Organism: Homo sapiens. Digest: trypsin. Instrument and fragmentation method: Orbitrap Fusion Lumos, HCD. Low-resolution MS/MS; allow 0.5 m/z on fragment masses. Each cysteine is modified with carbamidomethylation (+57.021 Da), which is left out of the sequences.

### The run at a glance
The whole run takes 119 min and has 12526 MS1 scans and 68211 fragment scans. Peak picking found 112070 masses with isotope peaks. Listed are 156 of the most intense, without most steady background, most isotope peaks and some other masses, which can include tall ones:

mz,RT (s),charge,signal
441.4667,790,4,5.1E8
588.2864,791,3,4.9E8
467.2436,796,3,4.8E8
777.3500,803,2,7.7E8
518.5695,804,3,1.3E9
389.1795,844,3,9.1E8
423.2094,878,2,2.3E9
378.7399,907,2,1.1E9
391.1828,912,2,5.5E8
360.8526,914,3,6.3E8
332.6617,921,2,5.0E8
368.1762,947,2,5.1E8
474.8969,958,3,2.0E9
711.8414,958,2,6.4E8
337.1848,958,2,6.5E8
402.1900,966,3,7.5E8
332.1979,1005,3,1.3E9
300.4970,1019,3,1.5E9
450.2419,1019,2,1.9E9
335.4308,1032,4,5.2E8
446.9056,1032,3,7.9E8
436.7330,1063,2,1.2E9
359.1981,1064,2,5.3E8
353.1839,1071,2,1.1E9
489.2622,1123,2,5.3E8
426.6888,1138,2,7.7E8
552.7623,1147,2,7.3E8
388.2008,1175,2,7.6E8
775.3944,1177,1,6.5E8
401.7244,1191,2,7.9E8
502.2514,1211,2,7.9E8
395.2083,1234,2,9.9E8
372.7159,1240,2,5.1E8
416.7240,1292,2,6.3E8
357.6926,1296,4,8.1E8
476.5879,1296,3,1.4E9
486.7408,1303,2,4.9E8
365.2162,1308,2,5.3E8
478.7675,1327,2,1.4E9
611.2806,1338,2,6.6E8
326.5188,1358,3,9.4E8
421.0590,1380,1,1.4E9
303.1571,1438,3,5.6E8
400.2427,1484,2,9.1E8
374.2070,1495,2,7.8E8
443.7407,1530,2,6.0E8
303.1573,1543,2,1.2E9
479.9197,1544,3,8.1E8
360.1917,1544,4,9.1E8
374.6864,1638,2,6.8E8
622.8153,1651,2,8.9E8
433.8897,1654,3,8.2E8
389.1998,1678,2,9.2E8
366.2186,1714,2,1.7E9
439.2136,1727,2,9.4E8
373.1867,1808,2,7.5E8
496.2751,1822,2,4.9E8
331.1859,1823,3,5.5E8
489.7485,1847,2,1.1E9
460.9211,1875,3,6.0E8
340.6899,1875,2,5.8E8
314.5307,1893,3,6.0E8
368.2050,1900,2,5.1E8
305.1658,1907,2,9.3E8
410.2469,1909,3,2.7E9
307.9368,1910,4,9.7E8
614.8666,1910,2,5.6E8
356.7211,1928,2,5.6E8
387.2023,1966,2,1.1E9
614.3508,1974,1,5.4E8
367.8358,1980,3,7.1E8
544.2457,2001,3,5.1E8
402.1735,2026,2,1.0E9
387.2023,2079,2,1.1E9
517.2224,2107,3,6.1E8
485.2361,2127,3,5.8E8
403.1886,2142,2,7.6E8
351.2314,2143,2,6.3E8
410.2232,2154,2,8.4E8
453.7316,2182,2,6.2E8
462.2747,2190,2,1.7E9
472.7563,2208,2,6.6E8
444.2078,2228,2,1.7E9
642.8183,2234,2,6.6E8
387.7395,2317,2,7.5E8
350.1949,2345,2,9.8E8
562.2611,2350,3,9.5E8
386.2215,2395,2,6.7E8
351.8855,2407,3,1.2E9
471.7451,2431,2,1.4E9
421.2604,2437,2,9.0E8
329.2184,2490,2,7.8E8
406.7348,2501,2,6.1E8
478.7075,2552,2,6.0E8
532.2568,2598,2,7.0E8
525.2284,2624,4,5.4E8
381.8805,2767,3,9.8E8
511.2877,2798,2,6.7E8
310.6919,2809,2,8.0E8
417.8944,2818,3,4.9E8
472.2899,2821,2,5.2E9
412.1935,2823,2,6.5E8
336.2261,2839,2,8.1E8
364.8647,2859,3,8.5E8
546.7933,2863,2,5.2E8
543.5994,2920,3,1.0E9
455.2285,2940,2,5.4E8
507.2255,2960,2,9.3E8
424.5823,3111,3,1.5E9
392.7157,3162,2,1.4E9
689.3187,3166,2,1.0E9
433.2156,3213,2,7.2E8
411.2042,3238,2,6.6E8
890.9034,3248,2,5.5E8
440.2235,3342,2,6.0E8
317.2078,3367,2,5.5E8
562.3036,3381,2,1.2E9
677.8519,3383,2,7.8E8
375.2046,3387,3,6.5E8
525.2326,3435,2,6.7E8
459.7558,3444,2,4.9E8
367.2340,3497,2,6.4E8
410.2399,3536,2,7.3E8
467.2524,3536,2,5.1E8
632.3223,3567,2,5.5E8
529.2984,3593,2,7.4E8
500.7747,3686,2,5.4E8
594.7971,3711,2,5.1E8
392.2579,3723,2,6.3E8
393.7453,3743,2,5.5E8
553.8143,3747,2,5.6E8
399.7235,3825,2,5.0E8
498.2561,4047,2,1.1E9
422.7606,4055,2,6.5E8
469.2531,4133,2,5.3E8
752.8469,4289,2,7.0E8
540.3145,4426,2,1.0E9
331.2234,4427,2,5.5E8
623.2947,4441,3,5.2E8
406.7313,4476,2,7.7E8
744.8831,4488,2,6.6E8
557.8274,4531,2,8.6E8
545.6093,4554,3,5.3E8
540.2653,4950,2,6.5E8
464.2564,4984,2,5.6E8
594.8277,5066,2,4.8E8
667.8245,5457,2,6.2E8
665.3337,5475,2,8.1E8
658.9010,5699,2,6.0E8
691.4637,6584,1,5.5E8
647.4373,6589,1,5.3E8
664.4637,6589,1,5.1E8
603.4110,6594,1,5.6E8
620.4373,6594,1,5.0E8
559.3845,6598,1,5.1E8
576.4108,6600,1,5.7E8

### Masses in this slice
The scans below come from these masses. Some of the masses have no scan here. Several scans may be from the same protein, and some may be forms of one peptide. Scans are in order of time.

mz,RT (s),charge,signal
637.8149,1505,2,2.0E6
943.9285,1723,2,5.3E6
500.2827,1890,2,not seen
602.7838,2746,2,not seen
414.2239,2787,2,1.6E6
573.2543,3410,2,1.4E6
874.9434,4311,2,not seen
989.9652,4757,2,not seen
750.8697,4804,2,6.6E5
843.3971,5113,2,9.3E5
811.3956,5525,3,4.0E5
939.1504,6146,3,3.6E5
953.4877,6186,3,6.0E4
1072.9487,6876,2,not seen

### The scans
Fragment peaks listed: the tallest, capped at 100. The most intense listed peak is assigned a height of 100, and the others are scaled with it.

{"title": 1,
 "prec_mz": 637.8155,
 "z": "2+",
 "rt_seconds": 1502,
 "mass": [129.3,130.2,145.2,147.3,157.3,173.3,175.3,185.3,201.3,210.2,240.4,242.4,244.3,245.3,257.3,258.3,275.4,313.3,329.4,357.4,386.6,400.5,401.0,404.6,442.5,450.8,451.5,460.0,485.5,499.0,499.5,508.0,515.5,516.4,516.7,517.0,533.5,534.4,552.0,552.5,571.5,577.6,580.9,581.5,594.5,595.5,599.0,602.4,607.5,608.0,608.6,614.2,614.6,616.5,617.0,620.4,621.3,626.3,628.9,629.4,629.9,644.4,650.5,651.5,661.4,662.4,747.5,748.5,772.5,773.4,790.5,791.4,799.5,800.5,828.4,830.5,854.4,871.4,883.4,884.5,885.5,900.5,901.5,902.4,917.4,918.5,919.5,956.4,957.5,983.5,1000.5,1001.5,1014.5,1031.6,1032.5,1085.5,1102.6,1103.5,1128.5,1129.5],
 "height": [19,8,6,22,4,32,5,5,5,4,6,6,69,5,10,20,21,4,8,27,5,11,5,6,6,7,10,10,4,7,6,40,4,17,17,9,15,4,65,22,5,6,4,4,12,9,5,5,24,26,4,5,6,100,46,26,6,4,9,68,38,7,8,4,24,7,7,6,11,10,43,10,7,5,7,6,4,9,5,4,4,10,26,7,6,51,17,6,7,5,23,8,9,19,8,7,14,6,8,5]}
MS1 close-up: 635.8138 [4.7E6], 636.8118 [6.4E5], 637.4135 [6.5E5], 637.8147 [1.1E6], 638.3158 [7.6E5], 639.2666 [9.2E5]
ID: (carb)-EALQEKEEQK
Assignment confidence: 90%
Alternatives: -
Peak labels: 129.3 y1-H2O+, 145.2 a1+, 147.3 y1+, 173.3 b1+, 244.3 b2+, 257.3 y2-H2O+, 258.3 y2-NH3+, 275.4 y2+, 329.4 a3+, 357.4 b3+, 460.0 y7++, 485.5 b4+, 516.7 y8++, 533.5 y4+, 534.4 y4+ 13C, 552.0 y9++, 614.6 b5+, 628.9 precursor-H2O++, 644.4 y5-NH3+, 661.4 y5+, 662.4 y5+ 13C, 772.5 y6-H2O+, 790.5 y6+, 791.4 y6+ 13C, 854.4 b7-NH3+, 871.4 b7+, 900.5 y7-H2O+, 901.5 y7-NH3+, 902.4 y7-NH3+ 13C, 918.5 y7+, 919.5 y7+ 13C, 983.5 b8-NH3+, 1000.5 b8+, 1001.5 b8+ 13C, 1031.6 y8+, 1032.5 y8+ 13C, 1102.6 y9+, 1103.5 y9+ 13C, 1128.5 b9+, 1129.5 b9+ 13C

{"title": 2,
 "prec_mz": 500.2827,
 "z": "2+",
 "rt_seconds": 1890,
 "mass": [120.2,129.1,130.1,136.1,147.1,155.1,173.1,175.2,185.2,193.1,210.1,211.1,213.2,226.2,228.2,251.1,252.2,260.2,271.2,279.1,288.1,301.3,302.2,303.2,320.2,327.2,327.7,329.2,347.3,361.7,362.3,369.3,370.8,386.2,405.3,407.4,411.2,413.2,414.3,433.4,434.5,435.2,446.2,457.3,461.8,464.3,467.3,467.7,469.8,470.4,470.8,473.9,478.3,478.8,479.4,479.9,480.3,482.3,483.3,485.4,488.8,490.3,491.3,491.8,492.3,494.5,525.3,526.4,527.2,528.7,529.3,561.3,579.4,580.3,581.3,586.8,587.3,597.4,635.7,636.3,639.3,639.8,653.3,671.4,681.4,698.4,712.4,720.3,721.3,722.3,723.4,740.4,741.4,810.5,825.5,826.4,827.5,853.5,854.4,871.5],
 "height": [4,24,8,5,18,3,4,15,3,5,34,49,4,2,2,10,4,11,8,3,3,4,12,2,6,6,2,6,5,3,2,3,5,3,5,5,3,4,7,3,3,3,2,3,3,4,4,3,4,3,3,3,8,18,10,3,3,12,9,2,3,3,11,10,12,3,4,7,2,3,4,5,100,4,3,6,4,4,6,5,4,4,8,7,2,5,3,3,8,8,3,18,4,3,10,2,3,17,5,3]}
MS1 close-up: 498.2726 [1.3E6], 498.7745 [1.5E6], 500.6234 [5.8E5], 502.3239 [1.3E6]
ID: (carb)-ERPVQSLK
Assignment confidence: 70%
Alternatives: -
Peak labels: 129.1 y1-H2O+, 147.1 y1+, 173.1 b1+, 260.2 y2+, 301.3 a2+, 347.3 y3+, 457.3 y4-H2O+, 491.3 precursor-H2O++, 525.3 b4+, 653.3 b5+, 671.4 y6+, 722.3 b6-H2O+, 740.4 b6+, 741.4 b6+ 13C, 810.5 y7-NH3+, 825.5 a7+, 827.5 y7+, 853.5 b7+, 854.4 b7+ 13C

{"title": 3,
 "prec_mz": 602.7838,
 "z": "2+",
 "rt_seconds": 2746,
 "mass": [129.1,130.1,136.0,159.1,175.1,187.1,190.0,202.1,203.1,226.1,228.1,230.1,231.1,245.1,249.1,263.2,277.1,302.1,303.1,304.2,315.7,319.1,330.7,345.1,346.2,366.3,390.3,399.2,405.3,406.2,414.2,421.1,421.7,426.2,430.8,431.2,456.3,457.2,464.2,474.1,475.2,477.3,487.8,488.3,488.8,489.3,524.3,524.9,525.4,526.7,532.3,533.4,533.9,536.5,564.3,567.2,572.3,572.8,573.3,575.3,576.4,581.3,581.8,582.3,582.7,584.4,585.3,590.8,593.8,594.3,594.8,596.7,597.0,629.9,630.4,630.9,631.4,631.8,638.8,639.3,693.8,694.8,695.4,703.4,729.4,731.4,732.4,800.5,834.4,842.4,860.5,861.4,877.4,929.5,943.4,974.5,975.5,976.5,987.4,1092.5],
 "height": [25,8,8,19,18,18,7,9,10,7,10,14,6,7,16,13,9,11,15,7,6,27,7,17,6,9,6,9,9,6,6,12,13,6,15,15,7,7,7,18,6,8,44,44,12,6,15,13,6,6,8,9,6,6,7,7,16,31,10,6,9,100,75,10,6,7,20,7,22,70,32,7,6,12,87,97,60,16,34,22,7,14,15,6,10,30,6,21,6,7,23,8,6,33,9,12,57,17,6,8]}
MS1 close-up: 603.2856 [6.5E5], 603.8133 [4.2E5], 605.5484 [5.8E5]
ID: (carb)-WDETPKTER
Assignment confidence: 90%
Alternatives: -
Peak labels: 159.1 imm. W, 175.1 y1+, 202.1 a1+, 230.1 b1+, 304.2 y2+, 315.7 y5++, 345.1 b2+, 366.3 y6++, 405.3 y3+, 430.8 y7++, 456.3 b3-H2O+, 474.1 b3+, 475.2 b3+ 13C, 488.3 y8++, 533.4 y4+, 575.3 b4+, 593.8 precursor-H2O++, 630.4 y5+, 731.4 y6+, 732.4 y6+ 13C, 800.5 b6+, 842.4 y7-H2O+, 860.5 y7+, 861.4 y7+ 13C, 975.5 y8+, 976.5 y8+ 13C

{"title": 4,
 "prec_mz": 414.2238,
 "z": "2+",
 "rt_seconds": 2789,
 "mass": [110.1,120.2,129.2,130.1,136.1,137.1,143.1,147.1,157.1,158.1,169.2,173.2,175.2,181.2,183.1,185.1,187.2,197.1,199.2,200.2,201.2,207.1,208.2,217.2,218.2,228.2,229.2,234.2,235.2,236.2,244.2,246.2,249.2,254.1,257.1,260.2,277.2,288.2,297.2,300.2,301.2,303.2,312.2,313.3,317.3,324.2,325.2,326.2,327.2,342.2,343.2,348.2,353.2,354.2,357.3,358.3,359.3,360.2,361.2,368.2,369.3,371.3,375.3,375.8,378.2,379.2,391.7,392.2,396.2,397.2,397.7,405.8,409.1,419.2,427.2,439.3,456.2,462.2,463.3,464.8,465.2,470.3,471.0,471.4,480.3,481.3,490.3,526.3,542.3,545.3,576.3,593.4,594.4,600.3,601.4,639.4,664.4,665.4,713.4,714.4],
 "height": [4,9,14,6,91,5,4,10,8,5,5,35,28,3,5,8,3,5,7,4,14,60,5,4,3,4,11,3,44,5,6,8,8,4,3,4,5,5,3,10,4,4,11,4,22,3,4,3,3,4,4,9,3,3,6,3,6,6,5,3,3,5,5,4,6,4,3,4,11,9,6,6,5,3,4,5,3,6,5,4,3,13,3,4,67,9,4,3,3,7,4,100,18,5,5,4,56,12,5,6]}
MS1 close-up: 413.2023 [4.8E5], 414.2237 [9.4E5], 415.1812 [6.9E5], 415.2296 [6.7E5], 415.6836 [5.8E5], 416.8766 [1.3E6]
ID: YALYAAR
Assignment confidence: 99%
Alternatives: -
Peak labels: 157.1 y1-H2O+, 175.2 y1+, 207.1 a2+, 217.2 b2-H2O+, 228.2 y2-H2O+, 229.2 y2-NH3+, 235.2 b2+, 246.2 y2+, 300.2 y3-NH3+, 317.3 y3+, 348.2 b3+, 480.3 y4+, 481.3 y4+ 13C, 576.3 y5-NH3+, 593.4 y5+, 594.4 y5+ 13C, 664.4 y6+, 665.4 y6+ 13C

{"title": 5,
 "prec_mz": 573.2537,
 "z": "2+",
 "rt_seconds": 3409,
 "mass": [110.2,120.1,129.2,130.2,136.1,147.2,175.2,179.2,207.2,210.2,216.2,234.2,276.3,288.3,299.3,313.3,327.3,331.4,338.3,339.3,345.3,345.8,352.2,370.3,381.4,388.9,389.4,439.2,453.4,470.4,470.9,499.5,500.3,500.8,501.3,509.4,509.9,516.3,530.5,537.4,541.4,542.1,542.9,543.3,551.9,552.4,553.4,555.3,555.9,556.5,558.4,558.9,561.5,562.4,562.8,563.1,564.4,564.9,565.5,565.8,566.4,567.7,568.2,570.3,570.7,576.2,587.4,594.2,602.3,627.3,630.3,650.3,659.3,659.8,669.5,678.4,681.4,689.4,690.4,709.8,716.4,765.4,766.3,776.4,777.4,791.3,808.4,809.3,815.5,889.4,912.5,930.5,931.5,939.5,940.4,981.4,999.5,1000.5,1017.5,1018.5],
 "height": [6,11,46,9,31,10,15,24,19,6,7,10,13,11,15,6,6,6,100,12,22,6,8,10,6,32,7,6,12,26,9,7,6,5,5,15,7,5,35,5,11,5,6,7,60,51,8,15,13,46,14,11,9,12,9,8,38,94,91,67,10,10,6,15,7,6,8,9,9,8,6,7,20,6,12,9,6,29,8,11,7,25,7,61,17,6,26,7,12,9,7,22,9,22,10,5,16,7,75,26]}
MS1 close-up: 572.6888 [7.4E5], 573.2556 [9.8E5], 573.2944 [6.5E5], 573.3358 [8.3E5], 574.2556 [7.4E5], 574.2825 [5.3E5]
ID: (carb)-YYSHVDYR
Assignment confidence: 85%
Alternatives: -
Peak labels: 110.2 imm. H, 136.1 imm. Y, 175.2 y1+, 179.2 a1+, 207.2 b1+, 338.3 y2+, 345.3 y5++, 352.2 b2-H2O+, 370.3 b2+, 388.9 y6++, 439.2 b3-H2O+, 470.4 y7++, 552.4 y4+, 553.4 y4+ 13C, 564.4 precursor-H2O++, 576.2 b4-H2O+, 594.2 b4+, 689.4 y5+, 690.4 y5+ 13C, 776.4 y6+, 777.4 y6+ 13C, 808.4 b6+, 809.3 b6+ 13C, 939.5 y7+, 940.4 y7+ 13C

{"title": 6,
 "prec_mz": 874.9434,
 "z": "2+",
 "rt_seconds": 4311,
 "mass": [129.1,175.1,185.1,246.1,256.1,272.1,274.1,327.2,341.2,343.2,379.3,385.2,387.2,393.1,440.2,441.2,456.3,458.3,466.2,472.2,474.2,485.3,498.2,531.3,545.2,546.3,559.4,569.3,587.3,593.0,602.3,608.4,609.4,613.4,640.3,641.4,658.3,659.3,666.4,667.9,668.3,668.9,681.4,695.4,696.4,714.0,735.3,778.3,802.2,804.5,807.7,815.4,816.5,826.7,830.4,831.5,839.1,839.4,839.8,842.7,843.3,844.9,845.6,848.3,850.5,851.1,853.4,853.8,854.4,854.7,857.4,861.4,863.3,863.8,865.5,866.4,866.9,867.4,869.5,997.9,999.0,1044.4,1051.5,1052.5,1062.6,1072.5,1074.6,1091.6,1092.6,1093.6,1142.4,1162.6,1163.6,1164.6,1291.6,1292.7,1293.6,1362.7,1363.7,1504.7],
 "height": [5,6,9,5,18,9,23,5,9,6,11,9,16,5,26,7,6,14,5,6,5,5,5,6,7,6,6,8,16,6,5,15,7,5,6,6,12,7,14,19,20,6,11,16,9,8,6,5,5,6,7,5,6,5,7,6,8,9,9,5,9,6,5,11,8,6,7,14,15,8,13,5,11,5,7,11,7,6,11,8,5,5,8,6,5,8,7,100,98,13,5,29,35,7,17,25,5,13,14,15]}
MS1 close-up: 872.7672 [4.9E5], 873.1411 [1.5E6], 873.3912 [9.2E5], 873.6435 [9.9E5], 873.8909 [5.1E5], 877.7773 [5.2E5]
ID: DSALAEAPEGLSPAPPAR
Assignment confidence: 99%
Alternatives: -
Peak labels: 185.1 b2-H2O+, 256.1 b3-H2O+, 274.1 b3+, 343.2 y3+, 387.2 b4+, 440.2 y4+ or b5-H2O+, 458.3 b5+, 559.4 a6+, 569.3 b6-H2O+, 587.3 b6+, 608.4 y6+, 609.4 y6+ 13C, 640.3 b7-H2O+, 658.3 b7+, 659.3 b7+ 13C, 695.4 y7+, 696.4 y7+ 13C, 865.5 y9+, 1074.6 y11-NH3+, 1091.6 y11+, 1162.6 y12+, 1291.6 y13+, 1362.7 y14+

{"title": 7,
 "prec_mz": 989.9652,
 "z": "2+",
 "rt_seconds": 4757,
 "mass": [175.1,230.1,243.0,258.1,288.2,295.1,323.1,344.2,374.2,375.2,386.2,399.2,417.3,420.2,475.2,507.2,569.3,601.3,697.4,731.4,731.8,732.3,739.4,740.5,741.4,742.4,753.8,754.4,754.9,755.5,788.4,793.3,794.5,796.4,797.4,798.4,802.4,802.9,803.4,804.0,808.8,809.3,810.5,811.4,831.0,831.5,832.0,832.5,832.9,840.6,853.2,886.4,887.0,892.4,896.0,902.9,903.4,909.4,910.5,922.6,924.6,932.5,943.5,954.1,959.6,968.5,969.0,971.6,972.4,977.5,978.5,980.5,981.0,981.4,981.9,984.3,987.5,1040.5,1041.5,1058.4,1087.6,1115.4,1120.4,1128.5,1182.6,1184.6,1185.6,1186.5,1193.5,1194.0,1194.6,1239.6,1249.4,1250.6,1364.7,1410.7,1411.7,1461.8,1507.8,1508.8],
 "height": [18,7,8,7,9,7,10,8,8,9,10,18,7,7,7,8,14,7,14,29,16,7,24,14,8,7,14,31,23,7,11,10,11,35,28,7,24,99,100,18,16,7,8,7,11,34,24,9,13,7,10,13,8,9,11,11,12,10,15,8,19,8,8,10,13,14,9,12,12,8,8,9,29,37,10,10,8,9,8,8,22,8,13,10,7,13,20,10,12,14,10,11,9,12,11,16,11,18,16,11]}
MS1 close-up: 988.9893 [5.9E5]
ID: (carb)-MTQNPNYYNLQGISHR
Assignment confidence: 85%
Alternatives: -
Peak labels: 175.1 b1+ or y1+, 258.1 b2-H2O+, 295.1 y2-NH3+, 386.2 b3-H2O+, 399.2 y3+, 569.3 y5+, 697.4 y6+, 731.4 y12++, 788.4 y13++, 810.5 y7+, 892.4 b7+, 924.6 y8+, 981.4 precursor-H2O++, 1087.6 y9+, 1250.6 y10+, 1364.7 y11+, 1410.7 b11+, 1411.7 b11+ 13C, 1461.8 y12+

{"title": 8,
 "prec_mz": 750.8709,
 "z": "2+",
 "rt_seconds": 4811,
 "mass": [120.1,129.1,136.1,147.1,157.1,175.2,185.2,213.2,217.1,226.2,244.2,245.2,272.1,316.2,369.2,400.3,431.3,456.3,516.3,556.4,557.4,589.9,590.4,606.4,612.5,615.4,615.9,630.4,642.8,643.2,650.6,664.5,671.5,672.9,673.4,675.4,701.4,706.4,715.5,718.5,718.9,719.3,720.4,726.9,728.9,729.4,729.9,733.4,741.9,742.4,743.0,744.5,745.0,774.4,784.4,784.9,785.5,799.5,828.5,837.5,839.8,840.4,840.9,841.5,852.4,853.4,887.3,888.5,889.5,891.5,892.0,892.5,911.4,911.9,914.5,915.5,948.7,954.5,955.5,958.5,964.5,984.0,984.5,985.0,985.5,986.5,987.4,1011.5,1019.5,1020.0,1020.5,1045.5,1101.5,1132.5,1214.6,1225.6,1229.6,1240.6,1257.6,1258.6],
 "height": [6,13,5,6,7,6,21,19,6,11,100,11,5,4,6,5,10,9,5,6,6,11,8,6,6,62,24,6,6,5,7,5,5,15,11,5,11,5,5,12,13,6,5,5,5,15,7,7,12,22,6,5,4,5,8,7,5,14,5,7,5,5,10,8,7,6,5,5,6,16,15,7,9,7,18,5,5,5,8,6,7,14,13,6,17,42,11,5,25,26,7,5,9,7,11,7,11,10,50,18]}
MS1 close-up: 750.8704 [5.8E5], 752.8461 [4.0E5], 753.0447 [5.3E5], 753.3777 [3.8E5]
ID: (carb)-LDPFADGGKTPDPK
Assignment confidence: 85%
Alternatives: -
Peak labels: 120.1 imm. F, 129.1 a1+ or y1-H2O+, 147.1 y1+, 157.1 b1+, 226.2 y2-H2O+, 244.2 y2+, 272.1 b2+, 369.2 b3+, 456.3 y4+, 516.3 b4+, 615.4 y12++, 672.9 y13++, 741.9 precursor-H2O++, 742.4 y7+, 799.5 y8+, 914.5 y9+, 915.5 y9+ 13C, 985.5 y10+, 1045.5 b10+, 1132.5 y11+, 1229.6 y12+, 1240.6 b12-NH3+, 1257.6 b12+, 1258.6 b12+ 13C

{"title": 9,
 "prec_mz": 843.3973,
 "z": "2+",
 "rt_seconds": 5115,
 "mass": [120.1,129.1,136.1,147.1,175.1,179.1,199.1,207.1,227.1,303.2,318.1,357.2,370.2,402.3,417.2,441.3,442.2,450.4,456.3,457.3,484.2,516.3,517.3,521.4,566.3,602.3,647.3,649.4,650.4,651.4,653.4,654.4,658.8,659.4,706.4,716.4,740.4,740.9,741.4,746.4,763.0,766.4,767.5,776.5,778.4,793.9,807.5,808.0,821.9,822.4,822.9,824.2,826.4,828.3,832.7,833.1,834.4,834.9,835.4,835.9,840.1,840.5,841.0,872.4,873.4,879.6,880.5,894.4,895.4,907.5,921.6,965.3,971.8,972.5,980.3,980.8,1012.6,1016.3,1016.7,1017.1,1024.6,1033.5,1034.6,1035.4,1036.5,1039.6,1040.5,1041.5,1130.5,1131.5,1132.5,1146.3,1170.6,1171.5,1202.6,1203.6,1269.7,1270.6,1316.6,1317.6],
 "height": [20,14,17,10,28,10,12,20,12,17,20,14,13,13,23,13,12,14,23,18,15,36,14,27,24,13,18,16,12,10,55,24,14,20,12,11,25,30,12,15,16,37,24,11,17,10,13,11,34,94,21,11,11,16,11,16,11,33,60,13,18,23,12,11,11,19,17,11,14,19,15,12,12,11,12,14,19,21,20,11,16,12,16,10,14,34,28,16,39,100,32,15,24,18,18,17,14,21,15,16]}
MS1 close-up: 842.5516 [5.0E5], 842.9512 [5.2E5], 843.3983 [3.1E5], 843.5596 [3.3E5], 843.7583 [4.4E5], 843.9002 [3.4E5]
ID: (carb)-YYNYCLIHNVQR
Assignment confidence: 90%
Alternatives: -
Peak labels: 136.1 imm. Y, 175.1 y1+, 179.1 a1+, 207.1 b1+, 303.2 y2+, 370.2 b2+, 402.3 y3+, 456.3 a3+, 484.2 b3+, 516.3 y4+, 517.3 y4+ 13C, 647.3 b4+, 653.4 y5+, 654.4 y5+ 13C, 658.8 y10++, 740.4 y11++, 766.4 y6+, 834.9 precursor-H2O++, 879.6 y7+, 1033.5 b7+, 1039.6 y8+, 1040.5 y8+ 13C, 1170.6 b8+, 1171.5 b8+ 13C, 1202.6 y9+, 1203.6 y9+ 13C, 1316.6 y10+

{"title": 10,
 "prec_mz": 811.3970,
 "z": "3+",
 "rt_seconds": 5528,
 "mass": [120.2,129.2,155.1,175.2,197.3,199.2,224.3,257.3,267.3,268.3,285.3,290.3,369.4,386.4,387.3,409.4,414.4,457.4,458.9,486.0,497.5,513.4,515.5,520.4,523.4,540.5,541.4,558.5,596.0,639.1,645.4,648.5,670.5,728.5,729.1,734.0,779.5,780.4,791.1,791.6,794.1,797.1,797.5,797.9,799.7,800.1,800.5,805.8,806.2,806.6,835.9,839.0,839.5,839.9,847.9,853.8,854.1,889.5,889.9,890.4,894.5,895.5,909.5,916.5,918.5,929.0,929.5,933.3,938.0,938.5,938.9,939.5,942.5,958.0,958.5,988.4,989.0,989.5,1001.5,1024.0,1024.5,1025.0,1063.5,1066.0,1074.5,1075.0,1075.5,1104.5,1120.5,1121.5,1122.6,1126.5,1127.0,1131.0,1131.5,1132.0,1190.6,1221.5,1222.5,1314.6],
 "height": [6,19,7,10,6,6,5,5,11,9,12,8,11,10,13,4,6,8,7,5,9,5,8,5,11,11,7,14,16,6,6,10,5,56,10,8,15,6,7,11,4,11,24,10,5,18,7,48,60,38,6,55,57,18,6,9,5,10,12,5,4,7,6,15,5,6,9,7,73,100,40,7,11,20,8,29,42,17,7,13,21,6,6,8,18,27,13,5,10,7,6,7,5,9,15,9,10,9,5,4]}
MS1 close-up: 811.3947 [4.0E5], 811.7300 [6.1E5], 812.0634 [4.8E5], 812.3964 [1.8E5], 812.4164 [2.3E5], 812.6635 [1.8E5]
ID: (carb)-KLTATPTPLGGMTGFHMQTEDR
Assignment confidence: 50%
Alternatives: K(carb)LTATPTPLGGMTGFHMQTEDR (prob. 10%)
Same sequence; the site is what is uncertain.
Peak labels, assuming the first: 120.2 imm. F, 175.2 y1+, 257.3 a2+, 267.3 b2-H2O+, 285.3 b2+, 290.3 y2+, 369.4 b3-NH3+, 386.4 b3+, 457.4 b4+, 458.9 y7++, 520.4 y4+, 540.5 b5-H2O+, 558.5 b5+, 596.0 b17+++, 648.5 y5+, 728.5 a7+, 734.0 y13++, 779.5 y6+, 780.4 y6+ 13C, 805.8 precursor-H2O+++, 839.0 y15++, 853.8 b8+, 889.5 y16++, 916.5 y7+, 938.0 y17++, 989.0 y18++, 1024.0 y19++ or b10+, 1074.5 y20++, 1120.5 y9+, 1121.5 y9+ 13C, 1131.5 y21++, 1221.5 y10+, 1222.5 y10+ 13C

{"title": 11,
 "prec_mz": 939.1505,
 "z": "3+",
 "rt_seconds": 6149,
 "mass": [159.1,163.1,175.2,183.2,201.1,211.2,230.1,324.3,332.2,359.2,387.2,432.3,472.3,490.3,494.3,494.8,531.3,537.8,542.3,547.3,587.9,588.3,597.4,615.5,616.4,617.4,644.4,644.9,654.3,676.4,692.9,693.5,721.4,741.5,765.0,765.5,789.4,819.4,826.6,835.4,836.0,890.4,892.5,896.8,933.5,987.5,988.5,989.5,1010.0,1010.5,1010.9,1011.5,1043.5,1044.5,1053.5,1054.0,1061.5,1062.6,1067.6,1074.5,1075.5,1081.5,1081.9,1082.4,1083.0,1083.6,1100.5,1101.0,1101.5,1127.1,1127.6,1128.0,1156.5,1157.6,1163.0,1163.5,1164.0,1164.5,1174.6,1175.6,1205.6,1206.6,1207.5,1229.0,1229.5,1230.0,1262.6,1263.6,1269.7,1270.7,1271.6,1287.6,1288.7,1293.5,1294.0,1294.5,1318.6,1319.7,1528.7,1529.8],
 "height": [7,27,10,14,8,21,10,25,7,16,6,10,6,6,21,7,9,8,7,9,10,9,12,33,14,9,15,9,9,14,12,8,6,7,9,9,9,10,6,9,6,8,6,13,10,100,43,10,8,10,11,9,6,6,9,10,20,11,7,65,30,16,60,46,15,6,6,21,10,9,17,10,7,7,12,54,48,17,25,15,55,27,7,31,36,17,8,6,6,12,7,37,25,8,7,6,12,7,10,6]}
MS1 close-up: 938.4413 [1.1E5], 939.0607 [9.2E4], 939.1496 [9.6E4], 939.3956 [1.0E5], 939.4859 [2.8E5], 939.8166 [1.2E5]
ID: EFGAGPLFNQILPLLMSPTLEDQER
Assignment confidence: 99%
Alternatives: -
Peak labels: 175.2 y1+, 387.2 b4-H2O+, 432.3 y3+, 494.3 y8++, 531.3 b10++ or a6+, 537.8 y9++, 547.3 y4+, 644.4 b12++, 654.3 b7-H2O+, 676.4 y5+, 692.9 b13++, 765.0 y13++, 789.4 y6+, 819.4 b8+, 890.4 y7+, 933.5 b9+, 987.5 y8+, 988.5 y8+ 13C, 1043.5 b10-H2O+, 1044.5 b10-NH3+, 1061.5 b10+, 1062.6 b10+ 13C, 1074.5 y9+, 1075.5 y9+ 13C, 1156.5 b11-H2O+, 1174.6 b11+, 1175.6 b11+ 13C, 1205.6 y10+, 1206.6 y10+ 13C, 1269.7 b12-H2O+, 1287.6 b12+, 1288.7 b12+ 13C, 1318.6 y11+, 1319.7 y11+ 13C, 1528.7 y13+, 1529.8 y13+ 13C

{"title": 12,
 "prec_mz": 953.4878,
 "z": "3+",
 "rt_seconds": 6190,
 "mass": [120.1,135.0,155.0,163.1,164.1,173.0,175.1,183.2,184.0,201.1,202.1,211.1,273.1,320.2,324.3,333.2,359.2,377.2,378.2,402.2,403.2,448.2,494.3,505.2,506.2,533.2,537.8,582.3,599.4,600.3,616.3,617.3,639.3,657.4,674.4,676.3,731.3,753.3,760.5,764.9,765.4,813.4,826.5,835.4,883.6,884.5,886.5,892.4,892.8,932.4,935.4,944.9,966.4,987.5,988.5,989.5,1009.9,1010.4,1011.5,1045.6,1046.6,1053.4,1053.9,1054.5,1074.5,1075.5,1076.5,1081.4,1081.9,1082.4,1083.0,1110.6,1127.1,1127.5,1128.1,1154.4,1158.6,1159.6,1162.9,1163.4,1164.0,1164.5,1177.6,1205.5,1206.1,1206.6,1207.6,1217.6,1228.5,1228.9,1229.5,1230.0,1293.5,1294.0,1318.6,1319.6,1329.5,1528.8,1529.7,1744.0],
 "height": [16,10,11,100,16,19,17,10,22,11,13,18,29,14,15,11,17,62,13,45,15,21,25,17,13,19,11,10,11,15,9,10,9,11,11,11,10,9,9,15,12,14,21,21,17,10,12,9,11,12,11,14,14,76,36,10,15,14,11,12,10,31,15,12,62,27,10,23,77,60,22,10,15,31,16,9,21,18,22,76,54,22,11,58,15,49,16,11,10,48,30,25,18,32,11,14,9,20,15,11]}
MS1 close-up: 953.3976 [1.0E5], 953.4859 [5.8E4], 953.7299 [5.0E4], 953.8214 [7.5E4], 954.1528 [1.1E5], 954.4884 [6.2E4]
Relative to scan 11, this peptide measures about 43.01 Da heavier. Recurring here: scan 11's y8+, y8++, y9+, y9++, y10+, y11+, y13+ and y13++. Moved by the same mass: scan 11's b11+ to 1217.6.
ID: (carb)-EFGAGPLFNQILPLLMSPTLEDQER
Assignment confidence: 90%
Alternatives: -
Peak labels: 120.1 imm. F, 173.0 b1+, 175.1 y1+, 320.2 b2+, 359.2 b3-H2O+, 377.2 b3+, 378.2 b3+ 13C, 448.2 b4+, 494.3 y8++, 505.2 b5+, 537.8 y9++, 676.3 y5+, 764.9 y13++, 987.5 y8+, 988.5 y8+ 13C, 1074.5 y9+, 1075.5 y9+ 13C, 1177.6 y20++, 1205.5 y10+, 1206.1 y21++, 1217.6 b11+, 1318.6 y11+, 1528.8 y13+, 1529.7 y13+ 13C

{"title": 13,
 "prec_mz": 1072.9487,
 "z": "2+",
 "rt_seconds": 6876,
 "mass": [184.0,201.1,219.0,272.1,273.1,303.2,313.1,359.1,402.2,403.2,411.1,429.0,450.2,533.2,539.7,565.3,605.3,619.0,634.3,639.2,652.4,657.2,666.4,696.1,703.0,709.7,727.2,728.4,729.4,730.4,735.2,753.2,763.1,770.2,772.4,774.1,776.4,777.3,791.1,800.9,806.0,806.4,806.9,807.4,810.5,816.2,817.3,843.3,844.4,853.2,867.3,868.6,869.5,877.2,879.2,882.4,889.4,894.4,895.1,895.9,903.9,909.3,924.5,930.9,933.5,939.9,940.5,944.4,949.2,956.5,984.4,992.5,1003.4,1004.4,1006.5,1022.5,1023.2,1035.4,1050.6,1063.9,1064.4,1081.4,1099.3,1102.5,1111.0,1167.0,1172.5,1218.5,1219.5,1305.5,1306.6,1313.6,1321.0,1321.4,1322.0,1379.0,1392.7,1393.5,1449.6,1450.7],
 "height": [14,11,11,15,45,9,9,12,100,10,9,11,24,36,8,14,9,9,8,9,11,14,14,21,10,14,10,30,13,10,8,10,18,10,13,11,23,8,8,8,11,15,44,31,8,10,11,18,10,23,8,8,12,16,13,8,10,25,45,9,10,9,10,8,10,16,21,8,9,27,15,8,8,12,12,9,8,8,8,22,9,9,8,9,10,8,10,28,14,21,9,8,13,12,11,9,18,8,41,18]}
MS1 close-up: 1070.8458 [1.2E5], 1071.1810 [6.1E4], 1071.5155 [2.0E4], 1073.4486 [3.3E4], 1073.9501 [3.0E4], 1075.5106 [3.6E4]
ID: not identified

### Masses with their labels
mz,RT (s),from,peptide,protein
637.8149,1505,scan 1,(carb)-EALQEKEEQK,SF3B2
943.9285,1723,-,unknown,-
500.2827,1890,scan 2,(carb)-ERPVQSLK (uncertain),"PPHLN1, if the peptide is right"
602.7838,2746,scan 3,(carb)-WDETPKTER,SF3B1
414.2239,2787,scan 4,YALYAAR,USP42
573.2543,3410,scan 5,(carb)-YYSHVDYR,PPHLN1
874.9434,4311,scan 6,DSALAEAPEGLSPAPPAR,USP42
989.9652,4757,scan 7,(carb)-MTQNPNYYNLQGISHR,SNRNP200
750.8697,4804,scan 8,(carb)-LDPFADGGKTPDPK,SF3B1
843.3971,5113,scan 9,(carb)-YYNYCLIHNVQR,PPIL4
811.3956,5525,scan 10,(carb)-KLTATPTPLGGMTGFHMQTEDR (only a guess),"SF3B1, if the peptide is right"
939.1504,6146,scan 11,EFGAGPLFNQILPLLMSPTLEDQER,SF3B1
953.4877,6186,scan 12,(carb)-EFGAGPLFNQILPLLMSPTLEDQER,SF3B1
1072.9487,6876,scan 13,unknown,-

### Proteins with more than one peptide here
- Scans 3, 8, 11 and 12: 3 peptides of Splicing factor 3B subunit 1 (SF3B1, O75533). These scans cover residues 133-146, 293-301 and 525-549 of its 1304 residues. Scan 10 may belong here too.
- Scans 4 and 6: 2 peptides of Ubiquitin carboxyl-terminal hydrolase 42 (USP42, Q9H9J4). These scans cover residues 845-862 and 1066-1072 of its 1324 residues.